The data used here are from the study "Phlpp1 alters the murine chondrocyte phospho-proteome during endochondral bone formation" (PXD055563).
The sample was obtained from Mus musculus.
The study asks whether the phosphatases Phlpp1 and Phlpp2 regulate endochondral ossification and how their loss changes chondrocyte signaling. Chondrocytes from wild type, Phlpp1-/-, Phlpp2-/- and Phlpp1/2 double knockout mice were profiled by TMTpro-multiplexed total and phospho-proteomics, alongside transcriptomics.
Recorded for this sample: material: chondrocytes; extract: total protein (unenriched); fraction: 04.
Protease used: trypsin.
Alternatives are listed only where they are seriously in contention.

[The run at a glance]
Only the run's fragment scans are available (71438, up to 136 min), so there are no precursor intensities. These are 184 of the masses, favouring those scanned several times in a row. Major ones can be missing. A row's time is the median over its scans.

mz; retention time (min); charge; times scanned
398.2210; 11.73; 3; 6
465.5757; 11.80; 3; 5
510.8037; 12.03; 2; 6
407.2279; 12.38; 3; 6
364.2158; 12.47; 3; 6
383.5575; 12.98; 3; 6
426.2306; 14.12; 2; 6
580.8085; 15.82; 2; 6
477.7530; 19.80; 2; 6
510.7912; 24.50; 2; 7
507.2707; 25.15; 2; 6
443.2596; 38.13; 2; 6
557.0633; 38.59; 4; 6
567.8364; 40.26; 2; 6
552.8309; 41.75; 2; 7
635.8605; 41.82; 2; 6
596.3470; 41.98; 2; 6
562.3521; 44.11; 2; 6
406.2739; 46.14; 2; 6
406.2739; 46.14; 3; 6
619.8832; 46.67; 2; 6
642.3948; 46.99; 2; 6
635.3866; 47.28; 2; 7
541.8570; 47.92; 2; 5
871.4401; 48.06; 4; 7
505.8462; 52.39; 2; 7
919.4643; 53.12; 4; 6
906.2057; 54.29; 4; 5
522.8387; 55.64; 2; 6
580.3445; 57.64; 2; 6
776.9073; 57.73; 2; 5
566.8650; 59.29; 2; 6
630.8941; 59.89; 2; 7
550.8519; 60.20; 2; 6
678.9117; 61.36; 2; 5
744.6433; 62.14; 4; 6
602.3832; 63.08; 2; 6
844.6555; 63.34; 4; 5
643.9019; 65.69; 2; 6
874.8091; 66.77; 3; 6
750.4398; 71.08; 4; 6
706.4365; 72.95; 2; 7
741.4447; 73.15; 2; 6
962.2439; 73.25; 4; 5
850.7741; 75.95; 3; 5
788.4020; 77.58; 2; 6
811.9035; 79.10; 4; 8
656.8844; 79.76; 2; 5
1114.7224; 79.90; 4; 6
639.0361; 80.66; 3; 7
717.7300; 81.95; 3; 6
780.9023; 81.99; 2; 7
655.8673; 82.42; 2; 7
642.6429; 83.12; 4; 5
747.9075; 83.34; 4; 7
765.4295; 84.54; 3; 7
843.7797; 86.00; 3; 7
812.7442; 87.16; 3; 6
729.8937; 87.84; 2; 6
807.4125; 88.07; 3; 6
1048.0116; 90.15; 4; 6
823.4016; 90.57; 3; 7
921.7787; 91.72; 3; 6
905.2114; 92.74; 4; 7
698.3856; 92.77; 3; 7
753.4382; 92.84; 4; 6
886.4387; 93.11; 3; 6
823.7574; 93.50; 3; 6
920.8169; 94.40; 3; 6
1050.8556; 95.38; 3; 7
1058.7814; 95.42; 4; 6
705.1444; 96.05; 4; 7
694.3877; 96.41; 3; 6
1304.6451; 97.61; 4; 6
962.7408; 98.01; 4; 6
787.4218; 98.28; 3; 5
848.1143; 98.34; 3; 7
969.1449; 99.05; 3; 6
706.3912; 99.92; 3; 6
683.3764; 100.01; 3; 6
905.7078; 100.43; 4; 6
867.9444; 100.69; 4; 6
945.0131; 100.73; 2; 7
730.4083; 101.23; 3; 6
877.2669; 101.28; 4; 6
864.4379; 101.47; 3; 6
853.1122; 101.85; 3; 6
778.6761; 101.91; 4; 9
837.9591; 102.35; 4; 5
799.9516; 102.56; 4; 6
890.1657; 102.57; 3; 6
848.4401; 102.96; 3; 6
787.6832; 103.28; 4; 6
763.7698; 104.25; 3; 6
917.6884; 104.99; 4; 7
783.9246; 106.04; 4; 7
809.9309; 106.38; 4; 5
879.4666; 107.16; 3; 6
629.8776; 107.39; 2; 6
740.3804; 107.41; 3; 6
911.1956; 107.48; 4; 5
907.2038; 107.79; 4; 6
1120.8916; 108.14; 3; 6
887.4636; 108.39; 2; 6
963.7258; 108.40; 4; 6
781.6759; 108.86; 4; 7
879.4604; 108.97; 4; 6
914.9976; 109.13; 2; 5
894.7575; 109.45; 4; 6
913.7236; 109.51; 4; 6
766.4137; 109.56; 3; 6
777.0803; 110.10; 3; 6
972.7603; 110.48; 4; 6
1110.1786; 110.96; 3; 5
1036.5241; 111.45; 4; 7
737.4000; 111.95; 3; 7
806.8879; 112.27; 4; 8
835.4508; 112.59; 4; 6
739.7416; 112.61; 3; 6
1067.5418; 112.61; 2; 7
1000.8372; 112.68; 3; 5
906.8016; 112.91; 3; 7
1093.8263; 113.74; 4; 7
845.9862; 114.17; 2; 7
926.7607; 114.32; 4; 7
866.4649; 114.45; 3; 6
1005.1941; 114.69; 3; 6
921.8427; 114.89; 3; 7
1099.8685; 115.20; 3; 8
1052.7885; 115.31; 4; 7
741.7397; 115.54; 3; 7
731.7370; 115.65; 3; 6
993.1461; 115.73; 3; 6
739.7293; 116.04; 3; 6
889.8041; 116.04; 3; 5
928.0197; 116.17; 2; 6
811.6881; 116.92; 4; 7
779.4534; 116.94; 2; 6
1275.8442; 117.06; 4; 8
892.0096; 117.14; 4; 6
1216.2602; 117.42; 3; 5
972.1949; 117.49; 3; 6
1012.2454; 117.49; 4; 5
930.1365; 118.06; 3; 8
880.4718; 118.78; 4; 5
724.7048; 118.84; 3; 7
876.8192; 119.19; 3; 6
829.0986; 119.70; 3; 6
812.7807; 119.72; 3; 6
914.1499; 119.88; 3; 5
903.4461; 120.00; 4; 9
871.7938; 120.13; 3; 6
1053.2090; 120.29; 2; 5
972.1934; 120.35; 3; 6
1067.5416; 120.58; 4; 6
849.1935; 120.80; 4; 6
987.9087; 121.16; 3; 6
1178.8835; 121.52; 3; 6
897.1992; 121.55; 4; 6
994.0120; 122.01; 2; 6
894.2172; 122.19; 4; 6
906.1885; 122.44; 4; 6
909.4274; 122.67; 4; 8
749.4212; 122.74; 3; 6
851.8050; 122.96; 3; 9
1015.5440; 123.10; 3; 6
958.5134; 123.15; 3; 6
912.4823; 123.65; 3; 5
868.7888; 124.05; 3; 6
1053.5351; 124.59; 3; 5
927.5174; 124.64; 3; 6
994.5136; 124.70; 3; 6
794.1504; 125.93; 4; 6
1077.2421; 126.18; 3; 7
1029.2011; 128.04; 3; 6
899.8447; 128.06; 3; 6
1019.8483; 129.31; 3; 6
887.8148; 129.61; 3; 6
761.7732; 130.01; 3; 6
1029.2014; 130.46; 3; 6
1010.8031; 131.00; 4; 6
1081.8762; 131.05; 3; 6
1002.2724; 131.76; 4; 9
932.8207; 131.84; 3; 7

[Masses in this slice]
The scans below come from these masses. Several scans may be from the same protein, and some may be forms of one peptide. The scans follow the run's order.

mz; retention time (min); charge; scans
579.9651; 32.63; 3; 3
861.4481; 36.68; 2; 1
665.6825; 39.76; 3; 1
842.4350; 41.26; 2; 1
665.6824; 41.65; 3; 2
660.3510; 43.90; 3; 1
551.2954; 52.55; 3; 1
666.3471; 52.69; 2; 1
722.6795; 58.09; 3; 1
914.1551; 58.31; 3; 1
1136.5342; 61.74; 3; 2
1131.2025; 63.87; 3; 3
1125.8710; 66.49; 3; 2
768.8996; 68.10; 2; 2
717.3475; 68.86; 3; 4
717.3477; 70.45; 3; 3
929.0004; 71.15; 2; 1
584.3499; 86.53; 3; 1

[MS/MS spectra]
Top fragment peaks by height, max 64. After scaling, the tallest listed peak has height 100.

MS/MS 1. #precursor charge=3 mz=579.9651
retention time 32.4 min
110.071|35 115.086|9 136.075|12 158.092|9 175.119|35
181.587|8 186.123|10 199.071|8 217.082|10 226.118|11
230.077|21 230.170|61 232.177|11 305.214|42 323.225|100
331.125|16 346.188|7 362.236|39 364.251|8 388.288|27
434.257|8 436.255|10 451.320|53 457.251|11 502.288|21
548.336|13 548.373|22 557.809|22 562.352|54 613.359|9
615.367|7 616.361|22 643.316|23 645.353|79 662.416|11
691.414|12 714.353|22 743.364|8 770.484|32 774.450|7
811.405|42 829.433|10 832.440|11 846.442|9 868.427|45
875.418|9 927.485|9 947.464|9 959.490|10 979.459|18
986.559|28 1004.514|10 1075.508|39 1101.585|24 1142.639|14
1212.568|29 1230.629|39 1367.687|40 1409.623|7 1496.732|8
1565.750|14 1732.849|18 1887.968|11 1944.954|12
Possible peptides:
  [+304.2071]-GP[+15.9949]P[+15.9949]GPQGPAGEQGPR | 75%
Protein: Collagen alpha-1(II) chain (Col2a1, P28481), if the peptide is right
Labelled peaks: 175.119 is y1, 457.251 is y4, 643.316 is y6, 714.353 is y7, 811.405 is y8, 868.427 is y9, 362.236 is b1, 645.353 is b4, 927.485 is b7, 158.092 is y1-NH3, 979.459 is y10-NH3, 226.118 is internal-GPA, 305.214 is intact tag

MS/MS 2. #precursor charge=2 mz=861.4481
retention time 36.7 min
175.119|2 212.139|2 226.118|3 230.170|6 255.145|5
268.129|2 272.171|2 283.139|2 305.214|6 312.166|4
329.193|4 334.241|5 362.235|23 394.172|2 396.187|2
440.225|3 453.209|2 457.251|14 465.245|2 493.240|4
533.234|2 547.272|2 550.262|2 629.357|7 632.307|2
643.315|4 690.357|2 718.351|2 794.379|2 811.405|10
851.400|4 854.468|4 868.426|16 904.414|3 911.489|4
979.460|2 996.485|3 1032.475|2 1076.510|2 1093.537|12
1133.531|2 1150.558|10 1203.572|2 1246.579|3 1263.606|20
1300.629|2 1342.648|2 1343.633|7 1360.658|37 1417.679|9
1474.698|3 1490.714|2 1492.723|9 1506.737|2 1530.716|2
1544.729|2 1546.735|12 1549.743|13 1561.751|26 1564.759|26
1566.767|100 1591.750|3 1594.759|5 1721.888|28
Possible peptides:
  [+304.2071]-GPP[+15.9949]GPQGPAGEQGPR | 90%
Protein: Collagen alpha-1(II) chain (Col2a1, P28481)
Labelled peaks: 175.119 is y1, 272.171 is y2, 329.193 is y3, 457.251 is y4, 643.315 is y6, 811.405 is y8, 868.426 is y9, 996.485 is y10, 1093.537 is y11, 547.272 is y11^2, 1150.558 is y12, 1263.606 is y13, 632.307 is y13^2, 1360.658 is y14, 362.235 is b1, 629.357 is b4, 854.468 is b6, 911.489 is b7, 255.145 is y2-NH3, 312.166 is y3-NH3, 440.225 is y4-NH3, 794.379 is y8-NH3, 851.400 is y9-NH3, 979.460 is y10-NH3, 1076.510 is y11-NH3, 1133.531 is y12-NH3, 1246.579 is y13-NH3, 1342.648 is y14-H2O, 1343.633 is y14-NH3, 334.241 is a1, 1721.888 is prec, 226.118 is internal-PQ, 268.129 is internal-PP[+15.9949]G, 283.139 is internal-GPQ, 396.187 is internal-P[+15.9949]GPQ, 453.209 is internal-P[+15.9949]GPQG, 493.240 is internal-PP[+15.9949]GPQ, 550.262 is internal-PP[+15.9949]GPQG, 305.214 is intact tag

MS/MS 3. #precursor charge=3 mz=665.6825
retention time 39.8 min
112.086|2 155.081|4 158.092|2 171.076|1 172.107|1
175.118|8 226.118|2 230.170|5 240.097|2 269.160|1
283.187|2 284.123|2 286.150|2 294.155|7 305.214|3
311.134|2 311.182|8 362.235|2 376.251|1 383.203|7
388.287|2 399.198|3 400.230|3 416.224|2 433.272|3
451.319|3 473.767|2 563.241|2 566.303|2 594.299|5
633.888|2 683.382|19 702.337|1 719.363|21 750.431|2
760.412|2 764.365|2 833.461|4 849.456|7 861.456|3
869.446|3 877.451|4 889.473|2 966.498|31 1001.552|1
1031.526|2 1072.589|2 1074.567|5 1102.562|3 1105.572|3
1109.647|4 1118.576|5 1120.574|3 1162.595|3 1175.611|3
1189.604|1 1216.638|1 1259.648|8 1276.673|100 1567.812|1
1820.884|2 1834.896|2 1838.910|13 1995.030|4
Possible peptides:
  [+304.2071]-GANGDPGRPGEP[+15.9949]GLPGAR | 20%
  [+304.2071]-GANGDPGRPGEPGLP[+15.9949]GAR | 15%
Protein: Collagen alpha-1(II) chain (Col2a1, P28481), if the peptide is right
Labelled peaks, assuming the first: 175.118 is y1, 400.230 is y4, 683.382 is y7, 869.446 is y9, 966.498 is y10, 1276.673 is y13, 362.235 is b1, 433.272 is b2, 719.363 is b5, 158.092 is y1-NH3, 286.150 is y3-NH3, 383.203 is y4-NH3, 1105.572 is y11-NH3, 1162.595 is y12-NH3, 1259.648 is y13-NH3, 702.337 is b5-NH3, 1995.030 is prec, 155.081 is internal-PG, 171.076 is internal-P[+15.9949]G, 226.118 is internal-PGA, 284.123 is internal-PGE, 311.182 is internal-PGR, 594.299 is internal-PGRPGE, 112.086 is immonium R-NH3, 305.214 is intact tag

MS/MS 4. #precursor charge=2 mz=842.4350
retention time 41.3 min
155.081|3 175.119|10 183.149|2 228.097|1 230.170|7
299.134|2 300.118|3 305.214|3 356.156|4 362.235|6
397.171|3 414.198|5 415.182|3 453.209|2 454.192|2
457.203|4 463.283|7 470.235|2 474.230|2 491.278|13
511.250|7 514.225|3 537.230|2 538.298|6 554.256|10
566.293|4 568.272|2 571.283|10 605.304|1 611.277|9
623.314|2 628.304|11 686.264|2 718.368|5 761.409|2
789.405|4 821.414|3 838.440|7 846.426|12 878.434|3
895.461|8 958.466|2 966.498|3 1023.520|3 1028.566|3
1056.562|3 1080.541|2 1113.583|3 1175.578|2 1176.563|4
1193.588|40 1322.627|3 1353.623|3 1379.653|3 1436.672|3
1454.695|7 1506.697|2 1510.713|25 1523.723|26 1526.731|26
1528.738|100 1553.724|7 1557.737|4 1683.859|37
Possible peptides:
  [+304.2071]-GEP[+15.9949]GGAGPIGPP[+15.9949]GER | 75%
Protein: Collagen alpha-1(II) chain (Col2a1, P28481), if the peptide is right
Labelled peaks: 175.119 is y1, 474.230 is y4, 571.283 is y5, 628.304 is y6, 838.440 is y8, 895.461 is y9, 966.498 is y10, 1023.520 is y11, 1080.541 is y12, 1193.588 is y13, 1322.627 is y14, 362.235 is b1, 491.278 is b2, 718.368 is b5, 789.405 is b6, 846.426 is b7, 1056.562 is b9, 1113.583 is b10, 457.203 is y4-NH3, 554.256 is y5-NH3, 611.277 is y6-NH3, 821.414 is y8-NH3, 878.434 is y9-NH3, 1175.578 is y13-H2O, 1176.563 is y13-NH3, 463.283 is a2, 761.409 is a6, 1028.566 is a9, 1683.859 is prec, 228.097 is internal-P[+15.9949]GG, 299.134 is internal-P[+15.9949]GGA, 300.118 is internal-EP[+15.9949]G, 356.156 is internal-P[+15.9949]GGAG, 397.171 is internal-PP[+15.9949]GE, 453.209 is internal-P[+15.9949]GGAGP, 305.214 is intact tag

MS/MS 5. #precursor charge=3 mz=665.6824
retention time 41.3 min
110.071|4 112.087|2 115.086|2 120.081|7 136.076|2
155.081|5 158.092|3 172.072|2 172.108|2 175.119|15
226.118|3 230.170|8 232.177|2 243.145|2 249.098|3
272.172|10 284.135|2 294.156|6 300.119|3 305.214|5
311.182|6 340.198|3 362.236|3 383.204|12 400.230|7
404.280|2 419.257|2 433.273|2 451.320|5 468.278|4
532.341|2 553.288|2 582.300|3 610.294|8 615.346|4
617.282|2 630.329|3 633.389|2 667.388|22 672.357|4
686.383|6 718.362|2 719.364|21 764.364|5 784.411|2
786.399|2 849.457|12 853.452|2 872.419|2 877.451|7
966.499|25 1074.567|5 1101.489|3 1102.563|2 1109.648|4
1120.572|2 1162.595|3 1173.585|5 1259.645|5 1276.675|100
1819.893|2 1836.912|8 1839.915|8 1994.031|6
Possible peptides:
  [+304.2071]-GANGDPGRP[+15.9949]GEPGLPGAR | 40%
Protein: Collagen alpha-1(II) chain (Col2a1, P28481), if the peptide is right
Labelled peaks: 175.119 is y1, 400.230 is y4, 667.388 is y7, 853.452 is y9, 966.499 is y10, 1276.675 is y13, 362.236 is b1, 433.273 is b2, 719.364 is b5, 158.092 is y1-NH3, 383.204 is y4-NH3, 553.288 is y11-NH3^2, 1162.595 is y12-NH3, 1259.645 is y13-NH3, 630.329 is y13-NH3^2, 155.081 is internal-PG, 172.072 is internal-NG, 226.118 is internal-PGA, 300.119 is internal-P[+15.9949]GE, 311.182 is internal-PGR, 610.294 is internal-PGRP[+15.9949]GE, 112.087 is immonium R-NH3, 305.214 is intact tag

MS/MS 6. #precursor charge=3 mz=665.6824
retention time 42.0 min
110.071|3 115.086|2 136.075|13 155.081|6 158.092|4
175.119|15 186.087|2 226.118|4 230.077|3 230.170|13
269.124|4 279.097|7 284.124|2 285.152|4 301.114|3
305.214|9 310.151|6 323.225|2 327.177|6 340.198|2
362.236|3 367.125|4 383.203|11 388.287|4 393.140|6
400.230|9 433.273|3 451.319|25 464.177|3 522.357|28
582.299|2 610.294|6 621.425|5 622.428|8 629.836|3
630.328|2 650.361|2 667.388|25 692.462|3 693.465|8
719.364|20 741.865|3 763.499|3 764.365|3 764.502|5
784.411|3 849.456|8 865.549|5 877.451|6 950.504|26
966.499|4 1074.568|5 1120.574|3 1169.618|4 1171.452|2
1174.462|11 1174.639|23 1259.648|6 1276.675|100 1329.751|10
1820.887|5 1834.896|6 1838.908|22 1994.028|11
Possible peptides:
  [+304.2071]-GANGDP[+15.9949]GRPGEPGLPGAR | 30%
  [+304.2071]-GANGDPGRP[+15.9949]GEPGLPGAR | 5%
Protein: Collagen alpha-1(II) chain (Col2a1, P28481), if the peptide is right
Labelled peaks, assuming the first: 175.119 is y1, 400.230 is y4, 667.388 is y7, 950.504 is y10, 1276.675 is y13, 362.236 is b1, 433.273 is b2, 719.364 is b5, 741.865 is b13^2, 158.092 is y1-NH3, 383.203 is y4-NH3, 650.361 is y7-NH3, 1259.648 is y13-NH3, 629.836 is y13-H2O^2, 630.328 is y13-NH3^2, 155.081 is internal-PG, 186.087 is internal-AN, 226.118 is internal-PGA, 284.124 is internal-PGE, 327.177 is internal-P[+15.9949]GR, 610.294 is internal-P[+15.9949]GRPGE, 305.214 is intact tag

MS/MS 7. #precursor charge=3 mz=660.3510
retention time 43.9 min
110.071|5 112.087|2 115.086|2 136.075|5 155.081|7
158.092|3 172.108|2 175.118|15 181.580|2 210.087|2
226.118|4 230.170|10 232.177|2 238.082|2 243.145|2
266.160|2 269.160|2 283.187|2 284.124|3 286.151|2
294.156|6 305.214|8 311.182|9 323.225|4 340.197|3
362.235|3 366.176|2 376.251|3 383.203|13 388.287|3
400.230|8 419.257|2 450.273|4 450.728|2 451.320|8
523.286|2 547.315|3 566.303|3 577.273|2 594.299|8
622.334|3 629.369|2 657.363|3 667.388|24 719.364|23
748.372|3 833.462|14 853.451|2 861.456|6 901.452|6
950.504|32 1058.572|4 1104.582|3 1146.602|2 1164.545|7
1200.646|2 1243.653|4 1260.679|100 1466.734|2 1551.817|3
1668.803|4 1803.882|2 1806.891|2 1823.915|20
Possible peptides:
  [+304.2071]-GGQGDPGRPGEPGLPGAR | 80%
  [+304.2071]-GANGDPGRPGEPGLPGAR | 10%
Labelled peaks, assuming the first: 175.118 is y1, 400.230 is y4, 667.388 is y7, 853.451 is y9, 950.504 is y10, 1260.679 is y13, 362.235 is b1, 419.257 is b2, 547.315 is b3, 719.364 is b5, 1466.734 is b13, 158.092 is y1-NH3, 286.151 is y3-NH3, 383.203 is y4-NH3, 1146.602 is y12-NH3, 1243.653 is y13-NH3, 622.334 is y13-NH3^2, 155.081 is internal-PG, 226.118 is internal-PGA, 284.124 is internal-PGE, 311.182 is internal-PGR, 594.299 is internal-PGRPGE, 112.087 is immonium R-NH3, 305.214 is intact tag

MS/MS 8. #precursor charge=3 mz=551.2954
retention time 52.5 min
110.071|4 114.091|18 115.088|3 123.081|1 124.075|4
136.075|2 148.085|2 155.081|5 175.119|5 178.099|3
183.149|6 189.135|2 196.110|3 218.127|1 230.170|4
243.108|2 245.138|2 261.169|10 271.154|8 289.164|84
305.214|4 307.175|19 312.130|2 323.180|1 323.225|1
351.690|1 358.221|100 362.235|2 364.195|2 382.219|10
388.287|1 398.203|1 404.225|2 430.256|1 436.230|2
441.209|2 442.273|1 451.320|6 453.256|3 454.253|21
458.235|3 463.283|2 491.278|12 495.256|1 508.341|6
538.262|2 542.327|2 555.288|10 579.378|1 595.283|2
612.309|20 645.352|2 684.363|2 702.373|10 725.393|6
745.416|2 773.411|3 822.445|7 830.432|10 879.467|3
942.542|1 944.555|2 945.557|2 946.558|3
Possible peptides:
  [+304.2071]-GEPGGAGPIGPPGER | 99%
Protein: Collagen alpha-1(II) chain (Col2a1, P28481)
Labelled peaks: 175.119 is y1, 458.235 is y4, 555.288 is y5, 612.309 is y6, 725.393 is y7, 822.445 is y8, 879.467 is y9, 362.235 is b1, 491.278 is b2, 645.352 is b4, 702.373 is b5, 773.411 is b6, 830.432 is b7, 441.209 is y4-NH3, 538.262 is y5-NH3, 595.283 is y6-NH3, 495.256 is y11-H2O^2, 684.363 is b5-H2O, 463.283 is a2, 745.416 is a6, 243.108 is internal-GGAG, 305.214 is intact tag

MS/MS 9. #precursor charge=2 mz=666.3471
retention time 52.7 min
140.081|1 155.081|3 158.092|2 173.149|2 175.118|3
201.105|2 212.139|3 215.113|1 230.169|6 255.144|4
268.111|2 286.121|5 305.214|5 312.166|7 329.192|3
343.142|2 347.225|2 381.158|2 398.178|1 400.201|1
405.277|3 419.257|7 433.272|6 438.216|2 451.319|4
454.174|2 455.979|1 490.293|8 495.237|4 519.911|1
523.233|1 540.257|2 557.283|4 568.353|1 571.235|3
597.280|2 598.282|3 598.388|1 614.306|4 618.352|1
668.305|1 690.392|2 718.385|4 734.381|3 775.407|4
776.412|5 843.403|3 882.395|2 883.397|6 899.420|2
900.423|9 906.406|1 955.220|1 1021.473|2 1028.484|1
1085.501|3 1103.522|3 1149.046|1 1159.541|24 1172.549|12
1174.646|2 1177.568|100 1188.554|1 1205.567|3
Possible peptides:
  [+304.2071]-QGPMGPMGPR | 99%
Protein: Collagen alpha-1(II) chain (Col2a1, P28481)
Labelled peaks: 175.118 is y1, 329.192 is y3, 557.283 is y5, 614.306 is y6, 899.420 is y9, 433.272 is b1, 490.293 is b2, 718.385 is b4, 775.407 is b5, 158.092 is y1-NH3, 255.144 is y2-NH3, 312.166 is y3-NH3, 540.257 is y5-NH3, 597.280 is y6-NH3, 882.395 is y9-NH3, 405.277 is a1, 690.392 is a4, 305.214 is intact tag

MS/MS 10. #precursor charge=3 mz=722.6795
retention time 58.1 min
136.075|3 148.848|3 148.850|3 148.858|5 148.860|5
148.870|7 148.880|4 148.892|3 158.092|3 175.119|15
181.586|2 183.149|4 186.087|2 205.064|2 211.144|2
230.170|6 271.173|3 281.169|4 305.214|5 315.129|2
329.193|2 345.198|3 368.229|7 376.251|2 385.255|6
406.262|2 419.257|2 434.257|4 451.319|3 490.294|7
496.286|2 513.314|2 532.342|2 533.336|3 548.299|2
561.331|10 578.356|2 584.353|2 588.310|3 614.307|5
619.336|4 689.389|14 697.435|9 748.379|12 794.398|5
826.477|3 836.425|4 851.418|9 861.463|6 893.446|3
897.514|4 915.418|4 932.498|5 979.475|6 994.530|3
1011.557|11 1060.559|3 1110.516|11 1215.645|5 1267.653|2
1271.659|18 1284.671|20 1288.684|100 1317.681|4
Relative to scan 9, this peptide measures about 834.34 Da heavier. Shared peaks include scan 9's y1, y3 and y6.
Possible peptides:
  [+304.2071]-AGGAQM[+15.9949]GVMQGPM[+15.9949]GPMGPR | 90%
  [+304.2071]-AGGAQM[+15.9949]GVM[+15.9949]QGPMGPMGPR | 5%
Protein: Collagen alpha-1(II) chain (Col2a1, P28481)
Labelled peaks, assuming the first: 175.119 is y1, 329.193 is y3, 614.307 is y6, 915.418 is y9, 376.251 is b1, 490.294 is b3, 561.331 is b4, 689.389 is b5, 836.425 is b6, 893.446 is b7, 158.092 is y1-NH3, 794.398 is y8-CH4SO, 851.418 is y9-CH4SO, 979.475 is y10-CH4SO, 1110.516 is y11-CH4SO, 533.336 is a4, 305.214 is intact tag
Apparently also in the isolation window: [+304.2071]-ENAELAQPLR, charge 2, m/z 722.91; its peaks: 385.255 is y3, 513.314 is y4, 548.299 is b2, 584.353 is y5, 619.336 is b3, 697.435 is y6, 748.379 is b4, 826.477 is y7, 861.463 is b5, 897.514 is y8, 932.498 is b6, 1011.557 is y9, 1060.559 is b7

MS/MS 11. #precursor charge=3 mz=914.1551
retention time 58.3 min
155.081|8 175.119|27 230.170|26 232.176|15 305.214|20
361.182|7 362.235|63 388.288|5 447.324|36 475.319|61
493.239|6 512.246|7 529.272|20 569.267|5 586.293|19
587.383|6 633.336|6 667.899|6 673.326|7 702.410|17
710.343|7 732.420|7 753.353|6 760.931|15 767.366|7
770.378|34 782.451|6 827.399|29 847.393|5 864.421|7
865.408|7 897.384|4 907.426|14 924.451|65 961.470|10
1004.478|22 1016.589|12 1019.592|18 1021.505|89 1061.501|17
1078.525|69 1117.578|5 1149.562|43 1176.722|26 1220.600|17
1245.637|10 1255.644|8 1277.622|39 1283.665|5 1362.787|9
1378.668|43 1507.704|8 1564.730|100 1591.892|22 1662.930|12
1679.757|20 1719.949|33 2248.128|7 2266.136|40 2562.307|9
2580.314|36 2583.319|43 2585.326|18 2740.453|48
Possible peptides:
  [+304.2071]-GLPGK[+304.2071]DGETGAAGPPGPSGPAGER | 99%
Protein: Collagen alpha-1(II) chain (Col2a1, P28481)
Labelled peaks: 175.119 is y1, 361.182 is y3, 529.272 is y5, 586.293 is y6, 673.326 is y7, 770.378 is y8, 827.399 is y9, 924.451 is y10, 1021.505 is y11, 1078.525 is y12, 1149.562 is y13, 1220.600 is y14, 1277.622 is y15, 1378.668 is y16, 1507.704 is y17, 1564.730 is y18, 1679.757 is y19, 2266.136 is y22, 362.235 is b1, 475.319 is b2, 1176.722 is b6, 1362.787 is b8, 732.420 is b9^2, 760.931 is b10^2, 1591.892 is b11, 1662.930 is b12, 1719.949 is b13, 1283.665 is b23^2, 512.246 is y5-NH3, 569.267 is y6-NH3, 753.353 is y8-NH3, 907.426 is y10-NH3, 1004.478 is y11-NH3, 1061.501 is y12-NH3, 2248.128 is y22-H2O, 447.324 is a2, 2740.453 is prec, 155.081 is internal-PG, 493.239 is internal-PPGPSG, 587.383 is internal-PGK[+304.2071], 702.410 is internal-PGK[+304.2071]D, 305.214 is intact tag

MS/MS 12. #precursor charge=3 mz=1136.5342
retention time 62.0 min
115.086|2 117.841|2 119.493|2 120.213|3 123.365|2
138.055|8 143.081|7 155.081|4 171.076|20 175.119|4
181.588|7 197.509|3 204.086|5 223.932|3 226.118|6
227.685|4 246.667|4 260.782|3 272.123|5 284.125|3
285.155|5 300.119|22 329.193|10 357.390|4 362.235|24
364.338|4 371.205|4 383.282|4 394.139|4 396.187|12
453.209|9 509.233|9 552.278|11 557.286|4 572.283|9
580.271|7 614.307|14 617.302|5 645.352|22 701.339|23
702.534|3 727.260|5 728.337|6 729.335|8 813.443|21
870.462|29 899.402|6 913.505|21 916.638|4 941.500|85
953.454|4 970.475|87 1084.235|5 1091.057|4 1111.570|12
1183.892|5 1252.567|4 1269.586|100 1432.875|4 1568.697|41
Possible peptides:
  [+304.2071]-GP[+15.9949]P[+15.9949]GPAGAP[+15.9949]GPQGFQGNP[+15.9949]GEP[+15.9949]GEP[+15.9949]GVSGPMGPR | 40%
Protein: Collagen alpha-1(II) chain (Col2a1, P28481), if the peptide is right
Labelled peaks: 175.119 is y1, 329.193 is y3, 557.286 is y5, 614.307 is y6, 701.339 is y7, 970.475 is y10, 1269.586 is y13, 1568.697 is y16, 362.235 is b1, 645.352 is b4, 813.443 is b6, 870.462 is b7, 941.500 is b8, 1111.570 is b10, 953.454 is y10-NH3, 1252.567 is y13-NH3, 913.505 is a8, 143.081 is internal-P[+15.9949]G-CO, 155.081 is internal-GP, 171.076 is internal-P[+15.9949]G, 226.118 is internal-PQ, 284.125 is internal-P[+15.9949]P[+15.9949]G, 300.119 is internal-P[+15.9949]GE, 396.187 is internal-P[+15.9949]GPQ, 453.209 is internal-P[+15.9949]GPQG, 509.233 is internal-P[+15.9949]P[+15.9949]GPAG

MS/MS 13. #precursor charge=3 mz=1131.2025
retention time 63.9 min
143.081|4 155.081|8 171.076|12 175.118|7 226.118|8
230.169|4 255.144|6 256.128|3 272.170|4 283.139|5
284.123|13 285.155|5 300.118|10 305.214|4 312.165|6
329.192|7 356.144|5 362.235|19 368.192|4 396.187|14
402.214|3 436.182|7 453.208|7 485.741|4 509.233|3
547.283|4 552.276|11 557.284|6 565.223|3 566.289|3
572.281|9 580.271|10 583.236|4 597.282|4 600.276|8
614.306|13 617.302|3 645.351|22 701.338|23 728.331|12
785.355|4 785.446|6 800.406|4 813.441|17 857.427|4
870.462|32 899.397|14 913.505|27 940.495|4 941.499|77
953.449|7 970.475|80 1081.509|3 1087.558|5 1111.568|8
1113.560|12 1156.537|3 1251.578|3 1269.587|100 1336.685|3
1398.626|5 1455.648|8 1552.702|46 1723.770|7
Possible peptides:
  [+304.2071]-GP[+15.9949]P[+15.9949]GPAGAP[+15.9949]GPQGFQGNPGEP[+15.9949]GEP[+15.9949]GVSGPMGPR | 70%
Protein: Collagen alpha-1(II) chain (Col2a1, P28481), if the peptide is right
Labelled peaks: 175.118 is y1, 272.170 is y2, 329.192 is y3, 557.284 is y5, 614.306 is y6, 701.338 is y7, 800.406 is y8, 857.427 is y9, 970.475 is y10, 485.741 is y10^2, 1156.537 is y12, 1269.587 is y13, 1398.626 is y14, 1455.648 is y15, 728.331 is y15^2, 1552.702 is y16, 1723.770 is y18, 362.235 is b1, 645.351 is b4, 813.441 is b6, 870.462 is b7, 941.499 is b8, 1111.568 is b10, 1336.685 is b12, 255.144 is y2-NH3, 312.165 is y3-NH3, 597.282 is y6-NH3, 953.449 is y10-NH3, 1081.509 is y11-H2O, 1251.578 is y13-H2O, 785.446 is a6, 913.505 is a8, 143.081 is internal-P[+15.9949]G-CO, 155.081 is internal-GP, 171.076 is internal-P[+15.9949]G, 226.118 is internal-PQ, 283.139 is internal-GPQ, 284.123 is internal-P[+15.9949]P[+15.9949]G, 300.118 is internal-GEP[+15.9949], 396.187 is internal-P[+15.9949]GPQ, 453.208 is internal-P[+15.9949]GPQG, 509.233 is internal-P[+15.9949]P[+15.9949]GPAG, 583.236 is internal-PGEP[+15.9949]GE, 600.276 is internal-P[+15.9949]GPQGF, 305.214 is intact tag

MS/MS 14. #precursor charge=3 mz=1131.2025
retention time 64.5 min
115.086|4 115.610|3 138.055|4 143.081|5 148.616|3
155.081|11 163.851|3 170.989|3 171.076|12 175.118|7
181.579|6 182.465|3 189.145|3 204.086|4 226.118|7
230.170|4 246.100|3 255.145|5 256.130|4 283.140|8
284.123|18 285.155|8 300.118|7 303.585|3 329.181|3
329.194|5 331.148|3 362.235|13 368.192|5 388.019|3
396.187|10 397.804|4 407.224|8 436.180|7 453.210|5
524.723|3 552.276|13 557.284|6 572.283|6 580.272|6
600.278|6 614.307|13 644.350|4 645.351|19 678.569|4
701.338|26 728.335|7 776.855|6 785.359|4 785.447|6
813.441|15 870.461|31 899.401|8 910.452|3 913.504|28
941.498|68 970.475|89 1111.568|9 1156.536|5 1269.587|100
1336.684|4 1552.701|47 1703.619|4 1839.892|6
Possible peptides:
  [+304.2071]-GP[+15.9949]P[+15.9949]GPAGAP[+15.9949]GPQGFQGNPGEP[+15.9949]GEP[+15.9949]GVSGPMGPR | 70%
Protein: Collagen alpha-1(II) chain (Col2a1, P28481), if the peptide is right
Labelled peaks: 175.118 is y1, 329.194 is y3, 557.284 is y5, 614.307 is y6, 701.338 is y7, 970.475 is y10, 1156.536 is y12, 1269.587 is y13, 728.335 is y15^2, 1552.701 is y16, 776.855 is y16^2, 362.235 is b1, 645.351 is b4, 813.441 is b6, 870.461 is b7, 941.498 is b8, 1111.568 is b10, 1336.684 is b12, 1839.892 is b17, 255.145 is y2-NH3, 785.447 is a6, 913.504 is a8, 143.081 is internal-P[+15.9949]G-CO, 155.081 is internal-GP, 171.076 is internal-P[+15.9949]G, 226.118 is internal-PQ, 283.140 is internal-GPQ, 284.123 is internal-P[+15.9949]P[+15.9949]G, 300.118 is internal-GEP[+15.9949], 396.187 is internal-P[+15.9949]GPQ, 453.210 is internal-P[+15.9949]GPQG, 600.278 is internal-P[+15.9949]GPQGF

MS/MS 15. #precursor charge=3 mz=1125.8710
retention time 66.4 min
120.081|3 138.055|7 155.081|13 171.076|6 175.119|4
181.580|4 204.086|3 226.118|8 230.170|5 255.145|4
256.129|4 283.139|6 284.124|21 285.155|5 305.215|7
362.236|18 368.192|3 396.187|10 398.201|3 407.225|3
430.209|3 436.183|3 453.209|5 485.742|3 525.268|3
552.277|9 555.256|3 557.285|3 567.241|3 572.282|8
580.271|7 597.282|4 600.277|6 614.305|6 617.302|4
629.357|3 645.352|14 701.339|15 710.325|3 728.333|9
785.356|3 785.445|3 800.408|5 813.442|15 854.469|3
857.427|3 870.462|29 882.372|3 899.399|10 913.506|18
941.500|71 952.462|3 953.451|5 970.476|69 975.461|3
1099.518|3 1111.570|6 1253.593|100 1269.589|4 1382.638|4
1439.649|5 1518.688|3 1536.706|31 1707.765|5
Possible peptides:
  [+304.2071]-GP[+15.9949]P[+15.9949]GPAGAP[+15.9949]GPQGFQGNPGEPGEP[+15.9949]GVSGPMGPR | 55%
  [+304.2071]-GPP[+15.9949]GP[+15.9949]AGAP[+15.9949]GPQGFQGNPGEPGEP[+15.9949]GVSGPMGPR | 20%
Protein: Collagen alpha-1(II) chain (Col2a1, P28481), if the peptide is right
Labelled peaks, assuming the first: 175.119 is y1, 557.285 is y5, 614.305 is y6, 701.339 is y7, 800.408 is y8, 857.427 is y9, 970.476 is y10, 485.742 is y10^2, 1099.518 is y11, 1253.593 is y13, 1382.638 is y14, 1439.649 is y15, 1536.706 is y16, 1707.765 is y18, 362.236 is b1, 645.352 is b4, 813.442 is b6, 870.462 is b7, 941.500 is b8, 1111.570 is b10, 255.145 is y2-NH3, 597.282 is y6-NH3, 952.462 is y10-H2O, 953.451 is y10-NH3, 1518.688 is y16-H2O, 785.445 is a6, 913.506 is a8, 155.081 is internal-GP, 171.076 is internal-P[+15.9949]G, 226.118 is internal-PQ, 283.139 is internal-GPQ, 284.124 is internal-P[+15.9949]P[+15.9949]G, 396.187 is internal-P[+15.9949]GPQ, 430.209 is internal-PQGF, 453.209 is internal-P[+15.9949]GPQG, 567.241 is internal-PGEPGE, 600.277 is internal-P[+15.9949]GPQGF, 120.081 is immonium F, 305.215 is intact tag

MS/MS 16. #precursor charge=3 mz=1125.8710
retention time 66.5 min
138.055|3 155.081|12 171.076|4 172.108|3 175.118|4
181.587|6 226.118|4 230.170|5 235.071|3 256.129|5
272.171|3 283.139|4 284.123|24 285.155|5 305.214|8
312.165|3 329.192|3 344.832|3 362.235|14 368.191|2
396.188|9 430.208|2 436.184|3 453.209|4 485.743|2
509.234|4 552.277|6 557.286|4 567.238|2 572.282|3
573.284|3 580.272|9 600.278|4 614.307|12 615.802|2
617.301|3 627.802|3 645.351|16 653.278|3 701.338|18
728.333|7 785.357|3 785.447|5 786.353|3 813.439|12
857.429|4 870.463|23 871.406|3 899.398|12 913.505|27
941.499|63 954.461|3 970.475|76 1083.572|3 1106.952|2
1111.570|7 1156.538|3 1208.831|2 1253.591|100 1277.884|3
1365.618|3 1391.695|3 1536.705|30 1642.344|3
Possible peptides:
  [+304.2071]-GP[+15.9949]P[+15.9949]GPAGAP[+15.9949]GPQGFQGNPGEPGEP[+15.9949]GVSGPMGPR | 70%
Protein: Collagen alpha-1(II) chain (Col2a1, P28481), if the peptide is right
Labelled peaks: 175.118 is y1, 272.171 is y2, 329.192 is y3, 557.286 is y5, 614.307 is y6, 701.338 is y7, 857.429 is y9, 970.475 is y10, 485.743 is y10^2, 1156.538 is y12, 1253.591 is y13, 1536.705 is y16, 362.235 is b1, 645.351 is b4, 813.439 is b6, 870.463 is b7, 941.499 is b8, 1111.570 is b10, 312.165 is y3-NH3, 1365.618 is y14-NH3, 785.447 is a6, 913.505 is a8, 1083.572 is a10, 155.081 is internal-GP, 171.076 is internal-P[+15.9949]G, 226.118 is internal-PQ, 283.139 is internal-GPQ, 284.123 is internal-P[+15.9949]P[+15.9949]G, 396.188 is internal-P[+15.9949]GPQ, 430.208 is internal-PQGF, 453.209 is internal-P[+15.9949]GPQG, 509.234 is internal-P[+15.9949]P[+15.9949]GPAG, 567.238 is internal-PGEPGE, 600.278 is internal-P[+15.9949]GPQGF, 305.214 is intact tag

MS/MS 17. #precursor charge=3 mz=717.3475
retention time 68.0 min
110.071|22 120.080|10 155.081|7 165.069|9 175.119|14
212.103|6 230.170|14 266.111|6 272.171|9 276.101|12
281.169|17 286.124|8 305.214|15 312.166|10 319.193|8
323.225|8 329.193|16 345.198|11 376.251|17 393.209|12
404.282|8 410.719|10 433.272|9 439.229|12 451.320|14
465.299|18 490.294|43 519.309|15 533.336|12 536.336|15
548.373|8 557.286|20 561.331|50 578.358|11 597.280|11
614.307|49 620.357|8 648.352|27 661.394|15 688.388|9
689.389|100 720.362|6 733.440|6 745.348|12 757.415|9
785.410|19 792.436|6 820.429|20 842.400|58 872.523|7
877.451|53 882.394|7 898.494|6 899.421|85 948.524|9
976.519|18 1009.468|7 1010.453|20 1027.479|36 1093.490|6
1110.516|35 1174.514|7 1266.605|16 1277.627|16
Compared with scan 10, the neutral mass is about 16.00 Da lighter. Shared peaks include that scan's b1, b3, b4, b5, y1, y3 and y6. Shifted by that mass: scan 10's b6 to 820.429, b7 to 877.451, y9 to 899.421.
Possible peptides:
  [+304.2071]-AGGAQMGVM[+15.9949]QGPMGPMGPR | 99%
Protein: Collagen alpha-1(II) chain (Col2a1, P28481)
Labelled peaks: 175.119 is y1, 272.171 is y2, 329.193 is y3, 557.286 is y5, 614.307 is y6, 745.348 is y7, 842.400 is y8, 899.421 is y9, 1027.479 is y10, 1174.514 is y11, 376.251 is b1, 433.272 is b2, 490.294 is b3, 561.331 is b4, 689.389 is b5, 820.429 is b6, 877.451 is b7, 976.519 is b8, 312.166 is y3-NH3, 597.280 is y6-NH3, 882.394 is y9-NH3, 1010.453 is y10-NH3, 1110.516 is y11-CH4SO, 1266.605 is y13-CH4SO, 533.336 is a4, 661.394 is a5, 792.436 is a6, 948.524 is a8, 155.081 is internal-GP, 276.101 is internal-M[+15.9949]Q, 286.124 is internal-GPM, 305.214 is intact tag

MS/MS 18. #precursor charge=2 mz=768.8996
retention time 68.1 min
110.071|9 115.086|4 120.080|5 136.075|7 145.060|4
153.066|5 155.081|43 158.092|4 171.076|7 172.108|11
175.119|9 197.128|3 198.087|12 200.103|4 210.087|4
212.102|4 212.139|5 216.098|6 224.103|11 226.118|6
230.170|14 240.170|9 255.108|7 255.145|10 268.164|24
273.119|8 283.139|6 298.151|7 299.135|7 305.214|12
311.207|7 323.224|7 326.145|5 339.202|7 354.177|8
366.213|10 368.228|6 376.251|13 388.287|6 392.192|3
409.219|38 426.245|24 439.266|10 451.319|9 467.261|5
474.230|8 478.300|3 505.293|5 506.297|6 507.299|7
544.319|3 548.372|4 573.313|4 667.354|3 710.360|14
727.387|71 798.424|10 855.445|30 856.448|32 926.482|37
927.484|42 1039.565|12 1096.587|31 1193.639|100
Possible peptides:
  GSAGAPGIAGAPGFPGPR | 99%
Protein: Collagen alpha-1(II) chain (Col2a1, P28481)
Labelled peaks: 175.119 is y1, 426.245 is y4, 573.313 is y5, 727.387 is y7, 798.424 is y8, 855.445 is y9, 926.482 is y10, 1039.565 is y11, 1096.587 is y12, 1193.639 is y13, 145.060 is b2, 216.098 is b3, 273.119 is b4, 158.092 is y1-NH3, 255.145 is y2-NH3, 409.219 is y4-NH3, 710.360 is y7-NH3, 198.087 is b3-H2O, 255.108 is b4-H2O, 326.145 is b5-H2O, 155.081 is internal-PG, 200.103 is internal-AGA, 226.118 is internal-GAP, 268.164 is internal-PGI, 283.139 is internal-GAPG, 339.202 is internal-APGI, 467.261 is internal-PGIAGA, 120.080 is immonium F, 856.448 is y9 isotope, 927.484 is y10 isotope

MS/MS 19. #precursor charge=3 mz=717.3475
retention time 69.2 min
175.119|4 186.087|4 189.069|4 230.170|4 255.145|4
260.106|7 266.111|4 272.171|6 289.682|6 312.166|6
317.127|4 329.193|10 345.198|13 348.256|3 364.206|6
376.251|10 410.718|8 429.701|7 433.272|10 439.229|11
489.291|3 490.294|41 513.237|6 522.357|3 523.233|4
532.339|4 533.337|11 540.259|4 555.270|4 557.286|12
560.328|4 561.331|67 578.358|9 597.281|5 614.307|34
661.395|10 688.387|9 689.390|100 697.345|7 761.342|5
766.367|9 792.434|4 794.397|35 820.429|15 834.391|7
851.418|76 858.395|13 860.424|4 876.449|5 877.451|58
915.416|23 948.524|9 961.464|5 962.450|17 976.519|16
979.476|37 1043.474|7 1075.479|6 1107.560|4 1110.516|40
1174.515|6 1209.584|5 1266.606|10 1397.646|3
The same precursor as scan 17. A modification may sit on another residue here, which would move the fragments between the two sites. Shared peaks include scan 17's b7, b8, y1, y2, y3, y5, y6 and y11.
Possible peptides:
  [+304.2071]-AGGAQMGVMQGPM[+15.9949]GPMGPR | 99%
Protein: Collagen alpha-1(II) chain (Col2a1, P28481)
Labelled peaks: 175.119 is y1, 272.171 is y2, 329.193 is y3, 557.286 is y5, 614.307 is y6, 761.342 is y7, 858.395 is y8, 429.701 is y8^2, 915.416 is y9, 1043.474 is y10, 1174.515 is y11, 376.251 is b1, 433.272 is b2, 490.294 is b3, 561.331 is b4, 689.390 is b5, 820.429 is b6, 877.451 is b7, 976.519 is b8, 1107.560 is b9, 255.145 is y2-NH3, 312.166 is y3-NH3, 540.259 is y5-NH3, 597.281 is y6-NH3, 697.345 is y7-CH4SO, 794.397 is y8-CH4SO, 851.418 is y9-CH4SO, 979.476 is y10-CH4SO, 1110.516 is y11-CH4SO, 1209.584 is y12-CH4SO, 1266.606 is y13-CH4SO, 1397.646 is y14-CH4SO, 860.424 is b7-NH3, 348.256 is a1, 533.337 is a4, 661.395 is a5, 792.434 is a6, 948.524 is a8, 186.087 is internal-QG, 189.069 is internal-MG, 260.106 is internal-QM, 317.127 is internal-QMG

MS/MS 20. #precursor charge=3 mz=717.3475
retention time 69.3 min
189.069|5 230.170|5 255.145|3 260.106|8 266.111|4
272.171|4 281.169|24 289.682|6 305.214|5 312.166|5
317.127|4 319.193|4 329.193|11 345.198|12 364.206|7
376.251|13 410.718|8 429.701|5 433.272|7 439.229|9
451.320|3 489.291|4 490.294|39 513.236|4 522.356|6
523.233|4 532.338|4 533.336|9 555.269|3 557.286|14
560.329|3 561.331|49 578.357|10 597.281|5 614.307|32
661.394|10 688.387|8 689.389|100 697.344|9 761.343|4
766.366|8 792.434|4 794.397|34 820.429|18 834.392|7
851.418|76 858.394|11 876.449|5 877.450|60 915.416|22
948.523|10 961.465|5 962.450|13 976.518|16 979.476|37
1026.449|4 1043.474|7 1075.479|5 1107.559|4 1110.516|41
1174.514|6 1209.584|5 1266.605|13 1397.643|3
The same precursor as scan 17. A modification may sit on another residue here, which would move the fragments between the two sites. Recurring here: scan 17's b6, b7, b8, y2, y3, y5, y6 and y11.
Possible peptides:
  [+304.2071]-AGGAQMGVMQGPM[+15.9949]GPMGPR | 99%
Protein: Collagen alpha-1(II) chain (Col2a1, P28481)
Labelled peaks: 272.171 is y2, 329.193 is y3, 557.286 is y5, 614.307 is y6, 761.343 is y7, 858.394 is y8, 429.701 is y8^2, 915.416 is y9, 1043.474 is y10, 1174.514 is y11, 376.251 is b1, 433.272 is b2, 490.294 is b3, 561.331 is b4, 689.389 is b5, 820.429 is b6, 877.450 is b7, 976.518 is b8, 1107.559 is b9, 255.145 is y2-NH3, 312.166 is y3-NH3, 597.281 is y6-NH3, 697.344 is y7-CH4SO, 794.397 is y8-CH4SO, 851.418 is y9-CH4SO, 979.476 is y10-CH4SO, 1026.449 is y10-NH3, 1110.516 is y11-CH4SO, 1209.584 is y12-CH4SO, 1266.605 is y13-CH4SO, 1397.643 is y14-CH4SO, 533.336 is a4, 661.394 is a5, 792.434 is a6, 948.523 is a8, 189.069 is internal-MG, 260.106 is internal-QM, 317.127 is internal-QMG, 305.214 is intact tag

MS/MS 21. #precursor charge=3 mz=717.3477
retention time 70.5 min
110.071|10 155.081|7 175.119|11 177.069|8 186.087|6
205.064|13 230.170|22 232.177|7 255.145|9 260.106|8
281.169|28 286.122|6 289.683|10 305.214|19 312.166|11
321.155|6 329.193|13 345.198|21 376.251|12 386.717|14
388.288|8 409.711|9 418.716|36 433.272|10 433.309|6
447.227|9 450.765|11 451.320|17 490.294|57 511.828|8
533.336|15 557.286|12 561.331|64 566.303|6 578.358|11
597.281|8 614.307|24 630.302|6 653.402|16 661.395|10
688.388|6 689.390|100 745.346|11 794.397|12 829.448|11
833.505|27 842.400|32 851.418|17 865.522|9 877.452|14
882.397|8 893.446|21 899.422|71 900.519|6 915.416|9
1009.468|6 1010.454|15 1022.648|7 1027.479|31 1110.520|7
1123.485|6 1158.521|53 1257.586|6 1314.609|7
Same precursor as scan 17, but 2 min later. A modification may sit on another residue here, which would move the fragments between the two sites. Recurring here: scan 17's y1, y3, y5, y6, y7, y8, y9 and y10.
Possible peptides:
  [+304.2071]-AGGAQM[+15.9949]GVMQGPMGPMGPR | 99%
Protein: Collagen alpha-1(II) chain (Col2a1, P28481)
Labelled peaks: 175.119 is y1, 329.193 is y3, 557.286 is y5, 614.307 is y6, 745.346 is y7, 842.400 is y8, 899.422 is y9, 1027.479 is y10, 1158.521 is y11, 1257.586 is y12, 1314.609 is y13, 376.251 is b1, 433.272 is b2, 490.294 is b3, 561.331 is b4, 689.390 is b5, 893.446 is b7, 255.145 is y2-NH3, 312.166 is y3-NH3, 597.281 is y6-NH3, 882.397 is y9-NH3, 1010.454 is y10-NH3, 829.448 is b7-CH4SO, 533.336 is a4, 661.395 is a5, 155.081 is internal-GP, 177.069 is internal-M[+15.9949]G-CO, 186.087 is internal-QG, 205.064 is internal-M[+15.9949]G, 260.106 is internal-MQ, 286.122 is internal-GPM, 305.214 is intact tag

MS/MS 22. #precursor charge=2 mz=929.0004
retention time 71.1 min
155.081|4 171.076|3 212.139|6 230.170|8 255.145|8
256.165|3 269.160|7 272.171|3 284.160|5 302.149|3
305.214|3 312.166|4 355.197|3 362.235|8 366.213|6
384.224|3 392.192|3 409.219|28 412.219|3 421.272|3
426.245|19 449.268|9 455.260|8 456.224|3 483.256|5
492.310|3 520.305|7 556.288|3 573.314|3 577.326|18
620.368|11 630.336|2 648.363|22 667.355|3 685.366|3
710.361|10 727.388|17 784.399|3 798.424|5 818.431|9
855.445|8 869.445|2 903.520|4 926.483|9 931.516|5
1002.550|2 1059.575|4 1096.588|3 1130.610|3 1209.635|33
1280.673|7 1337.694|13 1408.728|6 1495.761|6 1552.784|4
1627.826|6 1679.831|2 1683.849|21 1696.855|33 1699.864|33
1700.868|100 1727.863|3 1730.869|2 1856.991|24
Against scan 18, the neutral mass is about 320.20 Da heavier. Shared peaks include that scan's y4, y5, y7, y8, y9, y10 and y12.
Possible peptides:
  [+304.2071]-GSAGAP[+15.9949]GIAGAPGFPGPR | 90%
Protein: Collagen alpha-1(II) chain (Col2a1, P28481)
Labelled peaks: 272.171 is y2, 426.245 is y4, 573.314 is y5, 630.336 is y6, 727.388 is y7, 798.424 is y8, 855.445 is y9, 926.483 is y10, 1096.588 is y12, 1209.635 is y13, 1280.673 is y14, 1337.694 is y15, 1408.728 is y16, 1495.761 is y17, 362.235 is b1, 449.268 is b2, 520.305 is b3, 577.326 is b4, 648.363 is b5, 818.431 is b7, 931.516 is b8, 1002.550 is b9, 1059.575 is b10, 1130.610 is b11, 255.145 is y2-NH3, 312.166 is y3-NH3, 409.219 is y4-NH3, 556.288 is y5-NH3, 710.361 is y7-NH3, 421.272 is a2, 492.310 is a3, 620.368 is a5, 903.520 is a8, 1856.991 is prec, 155.081 is internal-PG, 171.076 is internal-P[+15.9949]G, 284.160 is internal-P[+15.9949]GI, 302.149 is internal-PGF, 355.197 is internal-AP[+15.9949]GI, 412.219 is internal-P[+15.9949]GIAG, 456.224 is internal-PGFPG, 483.256 is internal-P[+15.9949]GIAGA, 305.214 is intact tag

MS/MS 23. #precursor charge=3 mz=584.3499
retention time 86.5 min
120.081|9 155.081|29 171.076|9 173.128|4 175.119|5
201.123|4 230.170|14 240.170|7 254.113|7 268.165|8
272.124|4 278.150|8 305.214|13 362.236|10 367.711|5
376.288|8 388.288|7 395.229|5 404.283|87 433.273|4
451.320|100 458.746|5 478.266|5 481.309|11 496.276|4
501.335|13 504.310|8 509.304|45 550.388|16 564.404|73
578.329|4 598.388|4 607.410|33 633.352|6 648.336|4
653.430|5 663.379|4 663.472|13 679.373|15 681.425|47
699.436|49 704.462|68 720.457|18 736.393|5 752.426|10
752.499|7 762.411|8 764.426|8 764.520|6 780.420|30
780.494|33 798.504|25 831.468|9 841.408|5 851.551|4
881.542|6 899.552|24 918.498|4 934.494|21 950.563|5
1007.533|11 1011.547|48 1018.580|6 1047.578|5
Possible peptides:
  [+304.2071]-GFP[+15.9949]GTPGLPGVK[+304.2071] | 70%
Protein: Collagen alpha-1(II) chain (Col2a1, P28481), if the peptide is right
Labelled peaks: 451.320 is y1, 550.388 is y2, 607.410 is y3, 704.462 is y4, 362.236 is b1, 509.304 is b2, 679.373 is b4, 780.420 is b5, 934.494 is b7, 1047.578 is b8, 762.411 is b5-H2O, 481.309 is a2, 752.426 is a5, 254.113 is internal-P[+15.9949]GT-H2O, 268.165 is internal-PGL, 272.124 is internal-P[+15.9949]GT, 120.081 is immonium F, 305.214 is intact tag

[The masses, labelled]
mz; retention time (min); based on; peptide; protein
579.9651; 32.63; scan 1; [+304.2071]-GP[+15.9949]P[+15.9949]GPQGPAGEQGPR (uncertain); Col2a1, if the peptide is right
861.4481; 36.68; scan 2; [+304.2071]-GPP[+15.9949]GPQGPAGEQGPR; Col2a1
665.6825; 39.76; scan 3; [+304.2071]-GANGDPGRPGEP[+15.9949]GLPGAR (only a guess); Col2a1, if the peptide is right
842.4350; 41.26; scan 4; [+304.2071]-GEP[+15.9949]GGAGPIGPP[+15.9949]GER (uncertain); Col2a1, if the peptide is right
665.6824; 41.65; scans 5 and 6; [+304.2071]-GANGDPGRP[+15.9949]GEPGLPGAR (only a guess); Col2a1, if the peptide is right
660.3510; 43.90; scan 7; [+304.2071]-GGQGDPGRPGEPGLPGAR (uncertain); -
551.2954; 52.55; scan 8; [+304.2071]-GEPGGAGPIGPPGER; Col2a1
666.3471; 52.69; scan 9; [+304.2071]-QGPMGPMGPR; Col2a1
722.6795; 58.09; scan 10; [+304.2071]-AGGAQM[+15.9949]GVMQGPM[+15.9949]GPMGPR (site uncertain); Col2a1
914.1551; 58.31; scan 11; [+304.2071]-GLPGK[+304.2071]DGETGAAGPPGPSGPAGER; Col2a1
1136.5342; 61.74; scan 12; [+304.2071]-GP[+15.9949]P[+15.9949]GPAGAP[+15.9949]GPQGFQGNP[+15.9949]GEP[+15.9949]GEP[+15.9949]GVSGPMGPR (only a guess); Col2a1, if the peptide is right
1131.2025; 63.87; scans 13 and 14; [+304.2071]-GP[+15.9949]P[+15.9949]GPAGAP[+15.9949]GPQGFQGNPGEP[+15.9949]GEP[+15.9949]GVSGPMGPR (uncertain); Col2a1, if the peptide is right
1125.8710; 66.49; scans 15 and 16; [+304.2071]-GP[+15.9949]P[+15.9949]GPAGAP[+15.9949]GPQGFQGNPGEPGEP[+15.9949]GVSGPMGPR (uncertain); Col2a1, if the peptide is right
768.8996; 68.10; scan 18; GSAGAPGIAGAPGFPGPR; Col2a1
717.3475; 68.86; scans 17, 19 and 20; [+304.2071]-AGGAQMGVM[+15.9949]QGPMGPMGPR; Col2a1
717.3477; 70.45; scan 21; [+304.2071]-AGGAQM[+15.9949]GVMQGPMGPMGPR; Col2a1
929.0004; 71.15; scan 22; [+304.2071]-GSAGAP[+15.9949]GIAGAPGFPGPR; Col2a1
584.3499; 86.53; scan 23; [+304.2071]-GFP[+15.9949]GTPGLPGVK[+304.2071] (uncertain); Col2a1, if the peptide is right

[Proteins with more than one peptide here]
- Scans 2, 8, 9, 10, 11, 17, 18, 19, 20, 21 and 22: 6 peptides of Collagen alpha-1(II) chain (Col2a1, P28481). These scans cover residues 119-133, 191-209, 420-437, 495-509 and 630-653 of its 1487 residues. Scans 1, 3, 4, 5, 6, 12, 13, 14, 15, 16 and 23 may belong here too.